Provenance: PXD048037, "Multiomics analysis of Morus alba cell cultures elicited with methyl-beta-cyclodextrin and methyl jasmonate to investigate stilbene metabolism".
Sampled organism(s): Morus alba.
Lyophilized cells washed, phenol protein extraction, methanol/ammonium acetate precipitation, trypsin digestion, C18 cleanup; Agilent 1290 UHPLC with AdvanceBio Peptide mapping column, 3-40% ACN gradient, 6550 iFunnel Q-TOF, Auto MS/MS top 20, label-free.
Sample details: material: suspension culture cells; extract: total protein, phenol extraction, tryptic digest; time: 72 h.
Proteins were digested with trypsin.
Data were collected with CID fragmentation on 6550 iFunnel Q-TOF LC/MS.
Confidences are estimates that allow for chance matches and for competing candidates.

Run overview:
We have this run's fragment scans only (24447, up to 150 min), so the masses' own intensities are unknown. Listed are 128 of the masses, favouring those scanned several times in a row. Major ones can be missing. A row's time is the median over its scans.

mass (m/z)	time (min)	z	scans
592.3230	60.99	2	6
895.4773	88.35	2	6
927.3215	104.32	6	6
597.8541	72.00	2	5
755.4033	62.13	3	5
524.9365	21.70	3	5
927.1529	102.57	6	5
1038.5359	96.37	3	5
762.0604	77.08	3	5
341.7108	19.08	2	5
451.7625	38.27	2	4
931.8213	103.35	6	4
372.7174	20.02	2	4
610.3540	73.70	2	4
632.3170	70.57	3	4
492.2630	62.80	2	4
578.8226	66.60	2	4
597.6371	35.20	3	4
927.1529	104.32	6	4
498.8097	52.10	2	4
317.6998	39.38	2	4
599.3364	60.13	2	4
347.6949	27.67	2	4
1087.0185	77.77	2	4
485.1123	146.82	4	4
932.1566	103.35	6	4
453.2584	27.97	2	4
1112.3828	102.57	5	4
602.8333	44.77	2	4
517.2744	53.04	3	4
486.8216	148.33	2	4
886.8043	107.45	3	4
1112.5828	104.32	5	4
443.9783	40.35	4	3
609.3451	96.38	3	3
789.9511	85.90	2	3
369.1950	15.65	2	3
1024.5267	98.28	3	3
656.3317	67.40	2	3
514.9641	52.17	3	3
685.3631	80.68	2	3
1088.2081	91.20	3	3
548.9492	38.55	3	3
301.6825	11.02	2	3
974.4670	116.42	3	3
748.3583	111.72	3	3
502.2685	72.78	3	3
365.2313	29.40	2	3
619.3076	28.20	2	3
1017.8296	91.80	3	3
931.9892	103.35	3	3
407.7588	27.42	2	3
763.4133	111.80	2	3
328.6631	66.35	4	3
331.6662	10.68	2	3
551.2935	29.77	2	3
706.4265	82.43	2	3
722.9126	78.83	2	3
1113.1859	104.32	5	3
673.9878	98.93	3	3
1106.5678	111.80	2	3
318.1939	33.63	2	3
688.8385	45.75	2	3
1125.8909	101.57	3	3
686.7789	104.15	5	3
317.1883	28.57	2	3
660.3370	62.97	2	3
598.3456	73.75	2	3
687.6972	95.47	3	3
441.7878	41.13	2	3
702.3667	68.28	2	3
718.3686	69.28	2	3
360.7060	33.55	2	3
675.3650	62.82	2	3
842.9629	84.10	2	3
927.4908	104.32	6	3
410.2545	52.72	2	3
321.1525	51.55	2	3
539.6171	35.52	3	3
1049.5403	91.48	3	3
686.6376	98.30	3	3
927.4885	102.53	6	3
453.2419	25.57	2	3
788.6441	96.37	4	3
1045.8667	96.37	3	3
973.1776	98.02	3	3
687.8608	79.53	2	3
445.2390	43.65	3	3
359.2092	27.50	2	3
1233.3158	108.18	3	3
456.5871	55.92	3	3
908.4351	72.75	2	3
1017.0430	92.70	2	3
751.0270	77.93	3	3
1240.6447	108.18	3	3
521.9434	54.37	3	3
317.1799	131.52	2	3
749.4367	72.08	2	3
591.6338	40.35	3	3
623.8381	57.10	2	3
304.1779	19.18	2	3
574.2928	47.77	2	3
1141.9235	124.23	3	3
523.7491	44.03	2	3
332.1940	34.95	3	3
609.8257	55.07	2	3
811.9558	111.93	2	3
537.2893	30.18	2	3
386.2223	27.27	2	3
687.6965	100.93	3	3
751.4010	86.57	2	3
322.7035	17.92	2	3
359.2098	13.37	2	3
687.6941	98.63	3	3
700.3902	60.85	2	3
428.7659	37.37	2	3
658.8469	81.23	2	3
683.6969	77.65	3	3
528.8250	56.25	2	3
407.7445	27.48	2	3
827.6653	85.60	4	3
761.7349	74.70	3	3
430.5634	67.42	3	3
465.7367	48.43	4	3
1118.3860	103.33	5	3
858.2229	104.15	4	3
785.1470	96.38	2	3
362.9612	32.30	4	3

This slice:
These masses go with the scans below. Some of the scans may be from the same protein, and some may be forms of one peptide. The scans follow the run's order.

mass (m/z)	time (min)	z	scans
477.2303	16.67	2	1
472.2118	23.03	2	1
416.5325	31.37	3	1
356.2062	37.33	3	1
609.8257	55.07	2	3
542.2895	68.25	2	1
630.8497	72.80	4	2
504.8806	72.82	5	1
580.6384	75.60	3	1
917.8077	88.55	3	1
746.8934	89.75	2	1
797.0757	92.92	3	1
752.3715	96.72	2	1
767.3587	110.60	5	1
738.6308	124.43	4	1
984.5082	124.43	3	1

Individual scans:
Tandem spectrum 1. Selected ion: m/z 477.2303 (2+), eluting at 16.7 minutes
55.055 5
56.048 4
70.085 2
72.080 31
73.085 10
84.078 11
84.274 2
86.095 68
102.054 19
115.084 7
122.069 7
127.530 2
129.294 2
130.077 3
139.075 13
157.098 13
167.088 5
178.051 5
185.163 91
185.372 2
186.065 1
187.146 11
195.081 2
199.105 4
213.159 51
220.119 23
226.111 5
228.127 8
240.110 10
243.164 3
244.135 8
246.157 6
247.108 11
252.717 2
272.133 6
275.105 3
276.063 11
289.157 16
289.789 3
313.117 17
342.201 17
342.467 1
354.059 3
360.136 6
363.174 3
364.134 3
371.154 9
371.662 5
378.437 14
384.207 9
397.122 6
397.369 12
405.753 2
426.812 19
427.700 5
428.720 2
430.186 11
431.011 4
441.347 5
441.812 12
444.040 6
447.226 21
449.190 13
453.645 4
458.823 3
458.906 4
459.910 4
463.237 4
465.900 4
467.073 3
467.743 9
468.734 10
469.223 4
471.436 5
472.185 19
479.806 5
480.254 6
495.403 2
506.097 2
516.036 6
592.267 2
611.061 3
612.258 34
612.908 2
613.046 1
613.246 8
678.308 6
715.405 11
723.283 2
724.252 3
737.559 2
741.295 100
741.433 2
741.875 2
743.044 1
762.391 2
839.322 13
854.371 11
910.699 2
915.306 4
Peak labels: 289.157 y2 +NR; 449.190 y3 +C[Carbamidomethyl]; 612.258 y4 +Y; 741.295 y5 +E; 371.154 y5++; 854.371 y6 +I; 427.700 y6++; 213.159 b2 +VI; 342.201 b3 +E; 272.133 y2-NH3; 723.283 y5-H2O; 185.163 a2; 72.080 immonium V; 86.095 immonium L/I; 102.054 immonium E
What it could be:
* VIEYC[Carbamidomethyl]NR [95%]
Source protein: SKP1-like protein (L484_026638, W9T0P4, Morus notabilis)

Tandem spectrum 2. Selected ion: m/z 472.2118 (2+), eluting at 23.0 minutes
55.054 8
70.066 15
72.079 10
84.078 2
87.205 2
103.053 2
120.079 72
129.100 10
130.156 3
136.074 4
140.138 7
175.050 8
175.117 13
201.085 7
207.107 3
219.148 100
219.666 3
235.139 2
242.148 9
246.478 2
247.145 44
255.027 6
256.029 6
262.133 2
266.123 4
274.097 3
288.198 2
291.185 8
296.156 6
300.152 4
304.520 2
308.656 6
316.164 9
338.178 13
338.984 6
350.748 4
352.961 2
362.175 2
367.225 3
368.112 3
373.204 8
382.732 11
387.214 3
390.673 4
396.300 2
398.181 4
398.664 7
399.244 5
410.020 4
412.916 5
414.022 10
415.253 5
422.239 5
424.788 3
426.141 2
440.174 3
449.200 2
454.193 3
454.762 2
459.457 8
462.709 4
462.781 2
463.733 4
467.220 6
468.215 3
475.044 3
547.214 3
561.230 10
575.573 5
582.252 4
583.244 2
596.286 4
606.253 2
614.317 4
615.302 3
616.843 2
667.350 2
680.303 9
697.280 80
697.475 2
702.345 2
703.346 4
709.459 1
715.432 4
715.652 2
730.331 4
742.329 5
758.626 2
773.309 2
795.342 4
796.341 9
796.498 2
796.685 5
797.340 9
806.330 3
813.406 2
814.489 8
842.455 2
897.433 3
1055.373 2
Peak labels: 175.117 y1 +R; 338.178 y2 +Y; 467.220 y3 +E; 582.252 y4 +D; 697.280 y5 +D; 796.341 y6 +V; 247.145 b2 +FV; 362.175 b3 +D; 219.148 a2; 72.079 immonium V; 120.079 immonium F; 136.074 immonium Y
What it could be:
* FVDDEYR [99%]
Source protein: Putative methyltransferase (L484_005230, W9R8K0, Morus notabilis)

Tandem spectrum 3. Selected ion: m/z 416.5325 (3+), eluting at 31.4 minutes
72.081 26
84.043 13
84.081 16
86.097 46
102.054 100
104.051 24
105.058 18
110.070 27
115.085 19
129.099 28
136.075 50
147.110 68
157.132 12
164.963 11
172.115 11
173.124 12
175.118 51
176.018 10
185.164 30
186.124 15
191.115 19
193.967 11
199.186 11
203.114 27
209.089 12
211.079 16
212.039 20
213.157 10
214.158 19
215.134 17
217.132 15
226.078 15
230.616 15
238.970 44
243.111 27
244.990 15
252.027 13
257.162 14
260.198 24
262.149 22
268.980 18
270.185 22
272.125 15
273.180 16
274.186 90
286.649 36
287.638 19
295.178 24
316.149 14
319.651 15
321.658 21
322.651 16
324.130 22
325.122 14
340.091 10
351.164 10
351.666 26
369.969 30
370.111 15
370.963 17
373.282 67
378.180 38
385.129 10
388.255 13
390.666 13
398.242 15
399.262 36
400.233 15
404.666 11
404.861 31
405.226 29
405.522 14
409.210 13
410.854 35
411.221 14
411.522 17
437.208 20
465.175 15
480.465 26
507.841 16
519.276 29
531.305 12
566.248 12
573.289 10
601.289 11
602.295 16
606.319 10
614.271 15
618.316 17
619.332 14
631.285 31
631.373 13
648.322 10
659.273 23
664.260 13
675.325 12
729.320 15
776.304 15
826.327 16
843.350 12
Peak labels: 175.118 y1 +R; 274.186 y2 +V; 405.226 y3 +M; 203.114 y3++; 519.276 y4 +N; 648.322 y5 +E; 324.130 b3 +GQ[Deamidated]H; 437.208 b4 +L; 729.320 b6 +YE; 843.350 b7 +N; 257.162 y2-NH3; 631.285 y5-NH3; 316.149 y5-NH3++; 826.327 b7-NH3; 410.854 precursor-NH3+++; 72.081 immonium V; 86.097 immonium L/I; 102.054 immonium E; 104.051 immonium M; 110.070 immonium H; 136.075 immonium Y
What it could be:
* GQ[Deamidated]HLYENMVR [95%]
Source protein: Sialate O-acetylesterase domain-containing protein (L484_027473, W9S657, Morus notabilis)

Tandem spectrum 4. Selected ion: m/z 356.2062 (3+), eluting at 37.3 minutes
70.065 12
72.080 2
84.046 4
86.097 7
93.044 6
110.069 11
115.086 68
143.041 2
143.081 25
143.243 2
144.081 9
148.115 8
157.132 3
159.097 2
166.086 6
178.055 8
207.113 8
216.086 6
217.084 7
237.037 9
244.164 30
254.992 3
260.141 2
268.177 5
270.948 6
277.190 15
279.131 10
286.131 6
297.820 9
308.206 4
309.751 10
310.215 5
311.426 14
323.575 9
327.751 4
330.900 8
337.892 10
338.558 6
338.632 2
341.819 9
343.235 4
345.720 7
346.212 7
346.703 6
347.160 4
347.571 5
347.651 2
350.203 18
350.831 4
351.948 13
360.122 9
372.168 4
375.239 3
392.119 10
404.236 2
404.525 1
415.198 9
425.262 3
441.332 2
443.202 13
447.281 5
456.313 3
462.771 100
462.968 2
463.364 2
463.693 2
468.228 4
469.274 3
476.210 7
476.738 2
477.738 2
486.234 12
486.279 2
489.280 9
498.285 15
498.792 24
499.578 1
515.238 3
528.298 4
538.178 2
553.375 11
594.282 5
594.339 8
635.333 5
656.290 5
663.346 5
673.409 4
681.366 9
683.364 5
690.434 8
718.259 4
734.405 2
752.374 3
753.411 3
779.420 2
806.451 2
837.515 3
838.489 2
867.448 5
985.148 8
Peak labels: 244.164 y2 +PK; 343.235 y3 +V; 456.313 y4 +L; 553.375 y5 +P; 277.190 y5++; 690.434 y6 +H; 345.720 y6++; 837.515 y7 +F; 462.771 y8++ +S; 498.285 y9++ +A; 143.081 b2 +AA; 673.409 y6-NH3; 489.280 y9-H2O++; 115.086 a2; 350.203 precursor-H2O+++; 310.215 int(PLV); 372.168 int(SFH); 443.202 int(ASFH); 70.065 immonium P; 72.080 immonium V; 86.097 immonium L/I; 110.069 immonium H
What it could be:
* AASFHPLVPK [99%]
Source protein: Agmatine coumaroyltransferase (L484_021032, W9QTK2, Morus notabilis)

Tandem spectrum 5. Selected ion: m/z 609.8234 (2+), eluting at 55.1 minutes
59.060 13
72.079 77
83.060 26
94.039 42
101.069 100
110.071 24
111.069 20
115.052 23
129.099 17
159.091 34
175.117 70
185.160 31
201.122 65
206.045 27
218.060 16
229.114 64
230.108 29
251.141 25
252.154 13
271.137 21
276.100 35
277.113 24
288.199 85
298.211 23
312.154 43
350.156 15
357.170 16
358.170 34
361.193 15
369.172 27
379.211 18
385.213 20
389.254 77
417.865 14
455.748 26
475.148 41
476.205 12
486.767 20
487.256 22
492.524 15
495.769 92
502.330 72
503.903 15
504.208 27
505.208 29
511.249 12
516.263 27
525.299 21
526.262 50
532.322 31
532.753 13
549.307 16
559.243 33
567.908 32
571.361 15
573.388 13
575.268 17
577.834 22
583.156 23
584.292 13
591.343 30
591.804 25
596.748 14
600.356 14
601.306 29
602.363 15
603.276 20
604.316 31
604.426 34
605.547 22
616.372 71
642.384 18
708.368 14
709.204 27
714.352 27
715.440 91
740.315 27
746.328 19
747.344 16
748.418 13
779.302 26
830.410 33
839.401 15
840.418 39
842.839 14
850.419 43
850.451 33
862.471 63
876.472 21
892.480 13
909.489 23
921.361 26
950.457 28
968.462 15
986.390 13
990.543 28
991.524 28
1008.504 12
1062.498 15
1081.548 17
Peak labels: 175.117 y1 +R; 288.199 y2 +L; 389.254 y3 +T; 502.330 y4 +L; 616.372 y5 +N; 715.440 y6 +V; 862.471 y7 +M[Oxidation]; 990.543 y8 +Q; 495.769 y8++; 229.114 b2 +DL; 357.170 b3 +Q; 504.208 b4 +M[Oxidation]; 603.276 b5 +V; 830.410 b7 +NL; 486.767 y8-H2O++; 487.256 y8-NH3++; 201.122 a2; 601.306 precursor-NH3++; 72.079 immonium V; 101.069 immonium Q
What it could be:
* DLQM[Oxidation]VNLTLR [90%]
Source protein: Prohibitin (L484_017655, W9S8G3, Morus notabilis)

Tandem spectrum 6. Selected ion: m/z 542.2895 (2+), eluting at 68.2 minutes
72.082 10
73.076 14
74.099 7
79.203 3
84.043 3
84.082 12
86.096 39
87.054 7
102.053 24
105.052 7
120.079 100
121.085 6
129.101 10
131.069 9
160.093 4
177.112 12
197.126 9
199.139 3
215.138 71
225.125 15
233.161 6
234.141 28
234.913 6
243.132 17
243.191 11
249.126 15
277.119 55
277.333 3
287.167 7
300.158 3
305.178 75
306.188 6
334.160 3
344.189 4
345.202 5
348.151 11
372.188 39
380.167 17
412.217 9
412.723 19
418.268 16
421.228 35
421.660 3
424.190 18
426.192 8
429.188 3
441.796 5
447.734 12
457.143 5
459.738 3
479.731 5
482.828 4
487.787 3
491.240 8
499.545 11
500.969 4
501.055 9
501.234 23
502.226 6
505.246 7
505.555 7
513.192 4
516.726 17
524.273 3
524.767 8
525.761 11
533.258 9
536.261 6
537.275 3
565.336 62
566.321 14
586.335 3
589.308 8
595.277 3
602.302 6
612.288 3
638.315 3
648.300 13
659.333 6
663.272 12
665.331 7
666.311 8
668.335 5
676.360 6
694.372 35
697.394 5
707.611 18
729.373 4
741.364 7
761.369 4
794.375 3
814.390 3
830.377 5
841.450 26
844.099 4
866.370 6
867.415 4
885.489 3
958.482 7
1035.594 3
Peak labels: 234.141 y2 +SK; 305.178 y3 +A; 418.268 y4 +I; 565.336 y5 +F; 694.372 y6 +E; 841.450 y7 +F; 421.228 y7++; 243.132 b2 +EL; 666.311 b5 +FEF; 129.101 y1-H2O; 287.167 y3-H2O; 676.360 y6-H2O; 412.217 y7-H2O++; 225.125 b2-H2O; 372.188 b3-H2O; 501.234 b4-H2O; 648.300 b5-H2O; 215.138 a2; 638.315 a5; 277.119 int(FE); 84.043 immonium E-H2O; 84.082 immonium K-NH3; 86.096 immonium L/I; 120.079 immonium F
What it could be:
* ELFEFIASK [99%]
Source protein: Putative methyltransferase (L484_005230, W9R8K0, Morus notabilis)

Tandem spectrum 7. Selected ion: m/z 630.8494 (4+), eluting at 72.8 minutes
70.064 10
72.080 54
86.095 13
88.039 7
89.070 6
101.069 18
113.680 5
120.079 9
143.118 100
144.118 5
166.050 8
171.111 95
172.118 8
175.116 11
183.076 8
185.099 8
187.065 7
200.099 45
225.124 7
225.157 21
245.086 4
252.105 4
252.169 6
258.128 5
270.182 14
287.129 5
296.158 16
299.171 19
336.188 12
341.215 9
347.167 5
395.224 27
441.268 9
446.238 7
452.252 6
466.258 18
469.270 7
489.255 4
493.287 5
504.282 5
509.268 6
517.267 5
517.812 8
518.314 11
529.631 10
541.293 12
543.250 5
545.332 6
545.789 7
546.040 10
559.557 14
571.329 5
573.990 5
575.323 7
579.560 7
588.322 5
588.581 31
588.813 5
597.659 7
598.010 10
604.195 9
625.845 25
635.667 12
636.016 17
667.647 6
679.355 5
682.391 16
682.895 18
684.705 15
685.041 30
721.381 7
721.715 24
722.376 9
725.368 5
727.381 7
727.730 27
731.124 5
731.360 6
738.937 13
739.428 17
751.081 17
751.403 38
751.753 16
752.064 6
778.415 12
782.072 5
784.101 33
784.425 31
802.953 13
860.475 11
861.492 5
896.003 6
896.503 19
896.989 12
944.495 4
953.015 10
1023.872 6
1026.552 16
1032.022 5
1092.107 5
Peak labels: 175.116 y1 +R; 545.332 y5; 517.812 y9++; 575.323 y10++ +D; 625.845 y11++ +T; 682.391 y12++ +L; 738.937 y13++ +L; 802.953 y14++ +Q; 860.475 y15++ +D; 573.990 y15+++; 896.003 y16++ +A; 597.659 y16+++; 953.015 y17++ +N; 1026.552 y18++ +F; 684.705 y18+++; 727.381 y19+++ +Q; 751.081 y20+++ +A; 784.101 y21+++ +V; 588.322 y21++++; 171.111 b2 +AV; 270.182 b3 +V; 341.215 b4 +A; 469.270 b5 +Q; 1032.022 b19++; 861.492 y8-NH3; 944.495 y17-NH3++; 252.169 b3-H2O; 452.252 b5-NH3; 143.118 a2; 299.171 int(VAQ); 347.167 int(AQF); 446.238 int(VAQF); 70.064 immonium P; 72.080 immonium V; 86.095 immonium L/I; 88.039 immonium D; 101.069 immonium Q; 120.079 immonium F; 682.895 y12++ isotope; 685.041 y18+++ isotope
What it could be:
* AVVAQFNADQLLTDRPHVSALVR [99%]
Source protein: Prohibitin (L484_017655, W9S8G3, Morus notabilis)

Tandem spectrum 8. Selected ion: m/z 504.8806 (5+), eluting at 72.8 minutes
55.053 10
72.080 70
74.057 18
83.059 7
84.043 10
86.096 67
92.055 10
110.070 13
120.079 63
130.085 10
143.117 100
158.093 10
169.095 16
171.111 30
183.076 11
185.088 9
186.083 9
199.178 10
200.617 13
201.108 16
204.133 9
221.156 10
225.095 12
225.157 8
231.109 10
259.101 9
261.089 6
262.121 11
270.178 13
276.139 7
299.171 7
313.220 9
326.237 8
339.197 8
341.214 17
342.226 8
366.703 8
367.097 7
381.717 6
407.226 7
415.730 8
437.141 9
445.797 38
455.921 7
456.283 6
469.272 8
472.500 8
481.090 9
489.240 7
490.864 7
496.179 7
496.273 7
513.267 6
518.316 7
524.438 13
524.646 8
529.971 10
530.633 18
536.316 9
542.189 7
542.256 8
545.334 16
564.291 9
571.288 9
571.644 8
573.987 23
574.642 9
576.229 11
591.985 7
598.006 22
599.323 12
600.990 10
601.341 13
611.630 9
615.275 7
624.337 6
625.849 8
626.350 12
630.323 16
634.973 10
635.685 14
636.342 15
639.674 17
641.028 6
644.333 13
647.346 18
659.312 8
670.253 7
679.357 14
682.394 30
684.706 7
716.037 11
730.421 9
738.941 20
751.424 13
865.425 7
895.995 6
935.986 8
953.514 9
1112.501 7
The same neutral mass as scan 7, in a different charge state and at about the same time. Shared peaks include that scan's b5, y5, y11++, y12++, y13++, y15+++, y16++ and y18+++.
Peak labels: 545.334 y5; 625.849 y11++; 682.394 y12++ +L; 738.941 y13++ +L; 573.987 y15+++ +DQ; 895.995 y16++ +A; 635.685 y17+++ +N; 684.706 y18+++ +F; 171.111 b2 +AV; 270.178 b3 +V; 341.214 b4 +A; 469.272 b5 +Q; 158.093 y1-NH3; 730.421 y13-NH3++; 599.323 b6-NH3; 143.117 a2; 313.220 a4; 299.171 int(VAQ); 456.283 int(QLLT); 72.080 immonium V; 84.043 immonium Q-NH3; 86.096 immonium L/I; 110.070 immonium H; 120.079 immonium F; 626.350 y11++ isotope
What it could be:
* AVVAQFNADQLLTDRPHVSALVR [99%]
Source protein: Prohibitin (L484_017655, W9S8G3, Morus notabilis)

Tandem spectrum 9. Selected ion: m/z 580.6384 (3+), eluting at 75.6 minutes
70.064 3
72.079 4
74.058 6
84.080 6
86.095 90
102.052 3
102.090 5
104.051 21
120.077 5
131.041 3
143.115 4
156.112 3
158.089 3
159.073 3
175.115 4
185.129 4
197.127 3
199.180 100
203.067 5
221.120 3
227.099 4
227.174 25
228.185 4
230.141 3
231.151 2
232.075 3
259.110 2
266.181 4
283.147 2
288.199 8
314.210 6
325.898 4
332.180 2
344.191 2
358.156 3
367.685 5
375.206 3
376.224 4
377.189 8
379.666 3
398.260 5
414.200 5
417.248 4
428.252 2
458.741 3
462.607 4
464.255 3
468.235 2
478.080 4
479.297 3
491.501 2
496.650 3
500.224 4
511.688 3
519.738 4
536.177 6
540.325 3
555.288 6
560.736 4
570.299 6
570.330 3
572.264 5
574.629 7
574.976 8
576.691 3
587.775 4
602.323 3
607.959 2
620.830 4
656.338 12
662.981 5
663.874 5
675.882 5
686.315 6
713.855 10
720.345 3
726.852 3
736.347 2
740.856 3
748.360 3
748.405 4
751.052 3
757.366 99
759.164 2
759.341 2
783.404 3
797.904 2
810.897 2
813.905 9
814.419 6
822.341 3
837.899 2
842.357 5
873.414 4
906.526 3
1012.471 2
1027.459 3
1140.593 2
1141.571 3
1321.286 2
Peak labels: nothing assigned
What it could be: unassigned

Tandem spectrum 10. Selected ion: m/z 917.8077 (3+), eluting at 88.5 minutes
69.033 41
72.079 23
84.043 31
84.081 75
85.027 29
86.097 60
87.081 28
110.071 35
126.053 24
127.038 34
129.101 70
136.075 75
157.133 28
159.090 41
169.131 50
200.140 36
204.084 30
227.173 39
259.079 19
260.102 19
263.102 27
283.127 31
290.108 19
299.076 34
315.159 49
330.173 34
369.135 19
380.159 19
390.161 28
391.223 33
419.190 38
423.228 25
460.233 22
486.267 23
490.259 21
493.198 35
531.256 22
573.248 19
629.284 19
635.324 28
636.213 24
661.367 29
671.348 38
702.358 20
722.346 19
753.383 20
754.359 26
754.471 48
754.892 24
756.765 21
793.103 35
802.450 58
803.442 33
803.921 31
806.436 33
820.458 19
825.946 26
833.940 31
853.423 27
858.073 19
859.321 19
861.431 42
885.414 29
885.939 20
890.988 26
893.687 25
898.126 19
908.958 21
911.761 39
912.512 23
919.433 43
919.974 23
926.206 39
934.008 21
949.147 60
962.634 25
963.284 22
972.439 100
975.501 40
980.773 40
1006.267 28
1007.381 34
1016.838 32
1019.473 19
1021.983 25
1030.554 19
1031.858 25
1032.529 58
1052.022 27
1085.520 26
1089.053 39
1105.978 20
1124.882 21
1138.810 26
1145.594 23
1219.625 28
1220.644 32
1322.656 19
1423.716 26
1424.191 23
Peak labels: 635.324 y5; 722.346 y6 +S; 885.414 y7 +Y; 972.439 y8 +S; 1085.520 y9 +L; 803.921 y14++; 861.431 y15++ +D; 975.501 y17++ +LD; 200.140 b2 +AK; 802.450 b7; 1030.554 b9 +LD; 1145.594 b10 +D; 833.940 b15++; 934.008 b17++ +LS; 671.348 b6-H2O; 72.079 immonium V; 84.081 immonium K-NH3; 86.097 immonium L/I; 110.071 immonium H; 136.075 immonium Y
What it could be:
* AKDFNILLDDVAITHLSYSPEFSR [90%]
Source protein: Prohibitin (L484_017655, W9S8G3, Morus notabilis)

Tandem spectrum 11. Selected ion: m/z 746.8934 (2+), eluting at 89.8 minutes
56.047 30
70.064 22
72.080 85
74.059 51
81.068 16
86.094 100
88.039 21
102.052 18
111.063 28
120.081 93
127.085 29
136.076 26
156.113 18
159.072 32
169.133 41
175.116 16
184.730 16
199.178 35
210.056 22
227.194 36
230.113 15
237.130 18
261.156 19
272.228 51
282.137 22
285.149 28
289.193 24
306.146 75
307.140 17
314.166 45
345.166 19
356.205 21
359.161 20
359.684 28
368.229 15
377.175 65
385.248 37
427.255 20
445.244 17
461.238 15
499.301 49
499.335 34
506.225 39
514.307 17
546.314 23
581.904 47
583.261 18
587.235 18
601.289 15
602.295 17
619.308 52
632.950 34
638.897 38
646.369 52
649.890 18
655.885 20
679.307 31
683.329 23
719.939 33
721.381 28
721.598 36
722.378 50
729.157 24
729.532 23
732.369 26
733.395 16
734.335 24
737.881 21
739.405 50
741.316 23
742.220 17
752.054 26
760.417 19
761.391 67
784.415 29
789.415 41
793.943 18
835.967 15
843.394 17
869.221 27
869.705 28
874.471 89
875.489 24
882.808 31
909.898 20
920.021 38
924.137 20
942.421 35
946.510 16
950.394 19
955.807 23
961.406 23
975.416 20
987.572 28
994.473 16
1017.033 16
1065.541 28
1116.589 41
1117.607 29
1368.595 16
Peak labels: 175.116 y1 +R; 385.248 y3 +PI; 499.301 y4 +N; 646.369 y5 +F; 761.391 y6 +D; 874.471 y7 +I; 987.572 y8 +L; 1116.589 y9 +E; 306.146 b3 +TGF; 377.175 b4 +A; 506.225 b5 +E; 619.308 b6 +L; 994.473 b9 +IDF; 368.229 y3-NH3; 601.289 b6-H2O; 74.059 a1; 737.881 precursor-H2O++; 427.255 int(AELI); 461.238 int(FAEL); 70.064 immonium P; 86.094 immonium L/I; 88.039 immonium D; 120.081 immonium F
What it could be:
* TGFAELIDFNPIR [99%]
Source protein: Galactokinase (L484_004573, W9SUH5, Morus notabilis)

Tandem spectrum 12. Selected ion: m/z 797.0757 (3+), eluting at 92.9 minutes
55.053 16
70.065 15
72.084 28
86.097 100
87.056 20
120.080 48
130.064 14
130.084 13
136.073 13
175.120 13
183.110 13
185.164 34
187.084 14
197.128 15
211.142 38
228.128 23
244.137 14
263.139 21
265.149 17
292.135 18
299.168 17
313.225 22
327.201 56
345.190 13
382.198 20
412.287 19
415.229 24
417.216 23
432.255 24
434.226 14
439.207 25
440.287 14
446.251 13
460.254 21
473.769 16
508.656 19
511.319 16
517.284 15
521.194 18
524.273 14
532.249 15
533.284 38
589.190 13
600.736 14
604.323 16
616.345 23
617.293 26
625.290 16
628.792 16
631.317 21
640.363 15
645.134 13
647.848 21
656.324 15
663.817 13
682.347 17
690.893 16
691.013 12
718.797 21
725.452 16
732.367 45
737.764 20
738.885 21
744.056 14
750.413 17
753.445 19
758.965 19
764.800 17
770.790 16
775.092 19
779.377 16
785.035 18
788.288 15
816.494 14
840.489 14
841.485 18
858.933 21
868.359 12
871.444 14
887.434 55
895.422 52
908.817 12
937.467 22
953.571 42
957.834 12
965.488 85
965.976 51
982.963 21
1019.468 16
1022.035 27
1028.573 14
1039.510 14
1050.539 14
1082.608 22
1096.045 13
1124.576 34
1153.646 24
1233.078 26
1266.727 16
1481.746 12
Peak labels: nothing assigned
What it could be: unassigned

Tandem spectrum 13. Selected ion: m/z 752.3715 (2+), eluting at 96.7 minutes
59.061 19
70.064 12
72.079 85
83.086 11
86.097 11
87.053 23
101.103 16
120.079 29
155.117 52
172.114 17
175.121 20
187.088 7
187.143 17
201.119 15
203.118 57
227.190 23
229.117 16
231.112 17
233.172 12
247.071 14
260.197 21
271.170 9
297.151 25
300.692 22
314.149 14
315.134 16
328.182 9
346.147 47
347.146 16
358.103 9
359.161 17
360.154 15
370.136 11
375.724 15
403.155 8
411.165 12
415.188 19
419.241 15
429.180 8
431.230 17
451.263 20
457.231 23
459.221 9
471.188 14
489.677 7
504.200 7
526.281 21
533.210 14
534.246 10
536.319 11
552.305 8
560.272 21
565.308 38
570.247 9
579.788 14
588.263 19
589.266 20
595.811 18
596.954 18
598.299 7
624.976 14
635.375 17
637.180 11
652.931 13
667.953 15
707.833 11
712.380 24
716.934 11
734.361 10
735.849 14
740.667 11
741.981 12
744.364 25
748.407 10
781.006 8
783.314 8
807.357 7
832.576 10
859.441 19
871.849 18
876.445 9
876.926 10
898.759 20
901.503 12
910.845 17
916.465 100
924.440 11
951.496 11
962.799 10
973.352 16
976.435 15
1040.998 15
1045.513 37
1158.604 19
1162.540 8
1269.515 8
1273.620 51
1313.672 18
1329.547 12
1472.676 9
Peak labels: 175.121 y1 +R; 451.263 y3 +YI; 565.308 y4 +N; 712.380 y5 +F; 859.441 y6 +F; 916.465 y7 +G; 1045.513 y8 +E; 1158.604 y9 +L; 1273.620 y10 +D; 231.112 b2 +VM; 346.147 b3 +D; 459.221 b4 +L; 588.263 b5 +E; 203.118 a2; 431.230 a4; 560.272 a5; 72.079 immonium V; 86.097 immonium L/I; 120.079 immonium F
What it could be:
* VMDLEGFFNYIR [99%]
Source protein: Putative methyltransferase (L484_005230, W9R8K0, Morus notabilis)

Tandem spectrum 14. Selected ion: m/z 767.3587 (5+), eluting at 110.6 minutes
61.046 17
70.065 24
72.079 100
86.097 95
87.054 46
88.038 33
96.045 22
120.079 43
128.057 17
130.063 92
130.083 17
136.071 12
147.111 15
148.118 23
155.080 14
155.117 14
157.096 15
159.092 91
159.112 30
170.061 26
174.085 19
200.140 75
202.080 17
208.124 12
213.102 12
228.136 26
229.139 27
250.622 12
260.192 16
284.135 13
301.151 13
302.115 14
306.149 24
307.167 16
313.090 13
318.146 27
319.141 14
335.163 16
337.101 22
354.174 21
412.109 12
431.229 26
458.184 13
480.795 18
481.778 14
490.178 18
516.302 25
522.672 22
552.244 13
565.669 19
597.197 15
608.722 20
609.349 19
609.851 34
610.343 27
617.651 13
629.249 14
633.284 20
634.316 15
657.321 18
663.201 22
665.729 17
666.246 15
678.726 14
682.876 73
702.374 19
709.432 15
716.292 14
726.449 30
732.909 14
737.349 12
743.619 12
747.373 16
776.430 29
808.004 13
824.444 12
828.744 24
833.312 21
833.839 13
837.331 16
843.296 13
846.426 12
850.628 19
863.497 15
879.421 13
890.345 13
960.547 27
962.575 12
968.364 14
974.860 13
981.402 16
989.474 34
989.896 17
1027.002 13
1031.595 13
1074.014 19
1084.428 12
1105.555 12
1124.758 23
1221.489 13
Peak labels: nothing assigned
What it could be: unknown

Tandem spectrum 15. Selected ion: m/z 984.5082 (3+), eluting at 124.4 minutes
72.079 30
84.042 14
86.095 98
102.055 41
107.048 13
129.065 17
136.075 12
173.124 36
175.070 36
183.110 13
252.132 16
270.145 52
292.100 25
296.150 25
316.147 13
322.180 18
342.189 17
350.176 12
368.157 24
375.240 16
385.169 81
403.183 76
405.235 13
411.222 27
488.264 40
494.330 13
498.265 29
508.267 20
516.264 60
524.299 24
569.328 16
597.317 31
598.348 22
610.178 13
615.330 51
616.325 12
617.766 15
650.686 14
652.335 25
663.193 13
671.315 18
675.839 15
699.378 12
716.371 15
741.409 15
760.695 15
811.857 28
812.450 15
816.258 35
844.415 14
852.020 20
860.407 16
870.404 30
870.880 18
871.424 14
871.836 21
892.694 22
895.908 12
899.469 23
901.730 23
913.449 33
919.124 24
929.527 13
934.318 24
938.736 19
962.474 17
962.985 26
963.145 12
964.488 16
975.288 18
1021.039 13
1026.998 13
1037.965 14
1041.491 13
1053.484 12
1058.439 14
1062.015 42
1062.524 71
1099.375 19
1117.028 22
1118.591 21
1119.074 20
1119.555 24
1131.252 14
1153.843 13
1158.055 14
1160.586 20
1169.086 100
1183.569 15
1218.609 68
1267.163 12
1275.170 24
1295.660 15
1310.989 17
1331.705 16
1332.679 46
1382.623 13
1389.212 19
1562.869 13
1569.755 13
Peak labels: 652.335 y5; 913.449 y7 +NF; 1041.491 y8 +Q; 870.404 y13++; 962.474 y15++ +AL; 1062.015 y17++ +AQ; 1169.086 y19++ +TI; 1218.609 y20++ +V; 1275.170 y21++ +L; 1332.679 y22++ +D; 1389.212 y23++ +L; 175.070 b2 +SS; 403.183 b4 +LD; 516.264 b5 +L; 615.330 b6 +V; 716.371 b7 +T; 899.469 b16++; 1160.586 y19-NH3++; 270.145 b3-H2O; 385.169 b4-H2O; 498.265 b5-H2O; 597.317 b6-H2O; 1331.705 b13-H2O; 316.147 int(SLD); 508.267 int(ALHW); 72.079 immonium V; 86.095 immonium L/I; 136.075 immonium Y; 1062.524 y17++ isotope
What it could be:
* SSLDLVTIAQALHWFDLQNFYDQVK [99%]
Source protein: Putative methyltransferase (L484_005230, W9R8K0, Morus notabilis)

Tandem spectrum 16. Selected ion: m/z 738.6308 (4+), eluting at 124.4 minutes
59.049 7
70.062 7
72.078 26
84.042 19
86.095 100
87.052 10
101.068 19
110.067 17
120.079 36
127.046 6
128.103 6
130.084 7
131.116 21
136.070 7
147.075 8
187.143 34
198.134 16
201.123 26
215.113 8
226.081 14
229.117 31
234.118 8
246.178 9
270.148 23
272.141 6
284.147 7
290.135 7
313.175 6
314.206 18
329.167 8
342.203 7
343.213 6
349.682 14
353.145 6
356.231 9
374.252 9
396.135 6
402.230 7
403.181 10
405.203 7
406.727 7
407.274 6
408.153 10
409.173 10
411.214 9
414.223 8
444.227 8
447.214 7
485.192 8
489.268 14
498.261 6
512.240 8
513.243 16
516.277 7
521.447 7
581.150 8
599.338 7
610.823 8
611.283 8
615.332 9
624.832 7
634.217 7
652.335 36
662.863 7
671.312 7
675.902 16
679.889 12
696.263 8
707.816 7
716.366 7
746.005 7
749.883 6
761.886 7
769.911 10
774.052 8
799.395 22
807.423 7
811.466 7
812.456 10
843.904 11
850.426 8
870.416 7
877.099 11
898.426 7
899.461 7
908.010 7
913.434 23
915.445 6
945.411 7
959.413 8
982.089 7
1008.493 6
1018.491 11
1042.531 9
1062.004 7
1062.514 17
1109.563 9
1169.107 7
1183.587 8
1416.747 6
The same neutral mass as scan 15, at another charge and at about the same time. Shared peaks include that scan's b4, b6, b16++, y5, y7, y13++, y17++ and y19++.
Peak labels: 246.178 y2 +VK; 489.268 y4 +DQ; 652.335 y5 +Y; 799.395 y6 +F; 913.434 y7 +N; 870.416 y13++; 1062.004 y17++; 1169.107 y19++ +TI; 403.181 b4; 615.332 b6 +LV; 899.461 b16++; 356.231 y3-H2O; 512.240 y8-H2O++; 1109.563 y18-H2O++; 270.148 b3-H2O; 498.261 b5-H2O; 811.466 b8-H2O; 147.075 a2; 314.206 int(LVT); 342.203 int(LDL); 72.078 immonium V; 86.095 immonium L/I; 120.079 immonium F; 1062.514 y17++ isotope
What it could be:
* SSLDLVTIAQALHWFDLQNFYDQVK [90%]
Source protein: Putative methyltransferase (L484_005230, W9R8K0, Morus notabilis)

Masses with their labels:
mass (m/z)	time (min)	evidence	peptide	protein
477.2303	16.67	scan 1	VIEYC[Carbamidomethyl]NR	SKP1-like protein (W9T0P4)
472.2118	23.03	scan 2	FVDDEYR	Putative methyltransferase (W9R8K0)
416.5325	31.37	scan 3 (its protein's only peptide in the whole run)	GQ[Deamidated]HLYENMVR	Sialate O-acetylesterase domain-containing protein (W9S657) (rests on one peptide)
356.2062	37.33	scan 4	AASFHPLVPK	Agmatine coumaroyltransferase (W9QTK2)
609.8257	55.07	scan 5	DLQM[Oxidation]VNLTLR	Prohibitin (W9S8G3)
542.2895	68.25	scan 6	ELFEFIASK	Putative methyltransferase (W9R8K0)
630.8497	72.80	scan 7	AVVAQFNADQLLTDRPHVSALVR	Prohibitin (W9S8G3)
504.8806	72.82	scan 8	AVVAQFNADQLLTDRPHVSALVR	Prohibitin (W9S8G3)
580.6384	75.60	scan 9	no label	-
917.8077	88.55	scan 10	AKDFNILLDDVAITHLSYSPEFSR	Prohibitin (W9S8G3)
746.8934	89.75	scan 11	TGFAELIDFNPIR	Galactokinase (W9SUH5)
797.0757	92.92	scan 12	no label	-
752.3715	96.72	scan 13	VMDLEGFFNYIR	Putative methyltransferase (W9R8K0)
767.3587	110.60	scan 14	no label	-
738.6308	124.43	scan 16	SSLDLVTIAQALHWFDLQNFYDQVK	Putative methyltransferase (W9R8K0)
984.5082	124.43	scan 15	SSLDLVTIAQALHWFDLQNFYDQVK	Putative methyltransferase (W9R8K0)

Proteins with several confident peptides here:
- Scans 2, 6, 13, 15 and 16: 4 peptides of Putative methyltransferase (L484_005230, W9R8K0, Morus notabilis). These scans cover residues 22-30, 99-123, 169-175 and 200-211 of its 267 residues.
- Scans 5, 7, 8 and 10: 3 peptides of Prohibitin (L484_017655, W9S8G3, Morus notabilis). These scans cover residues 89-98, 134-156 and 163-186 of its 279 residues.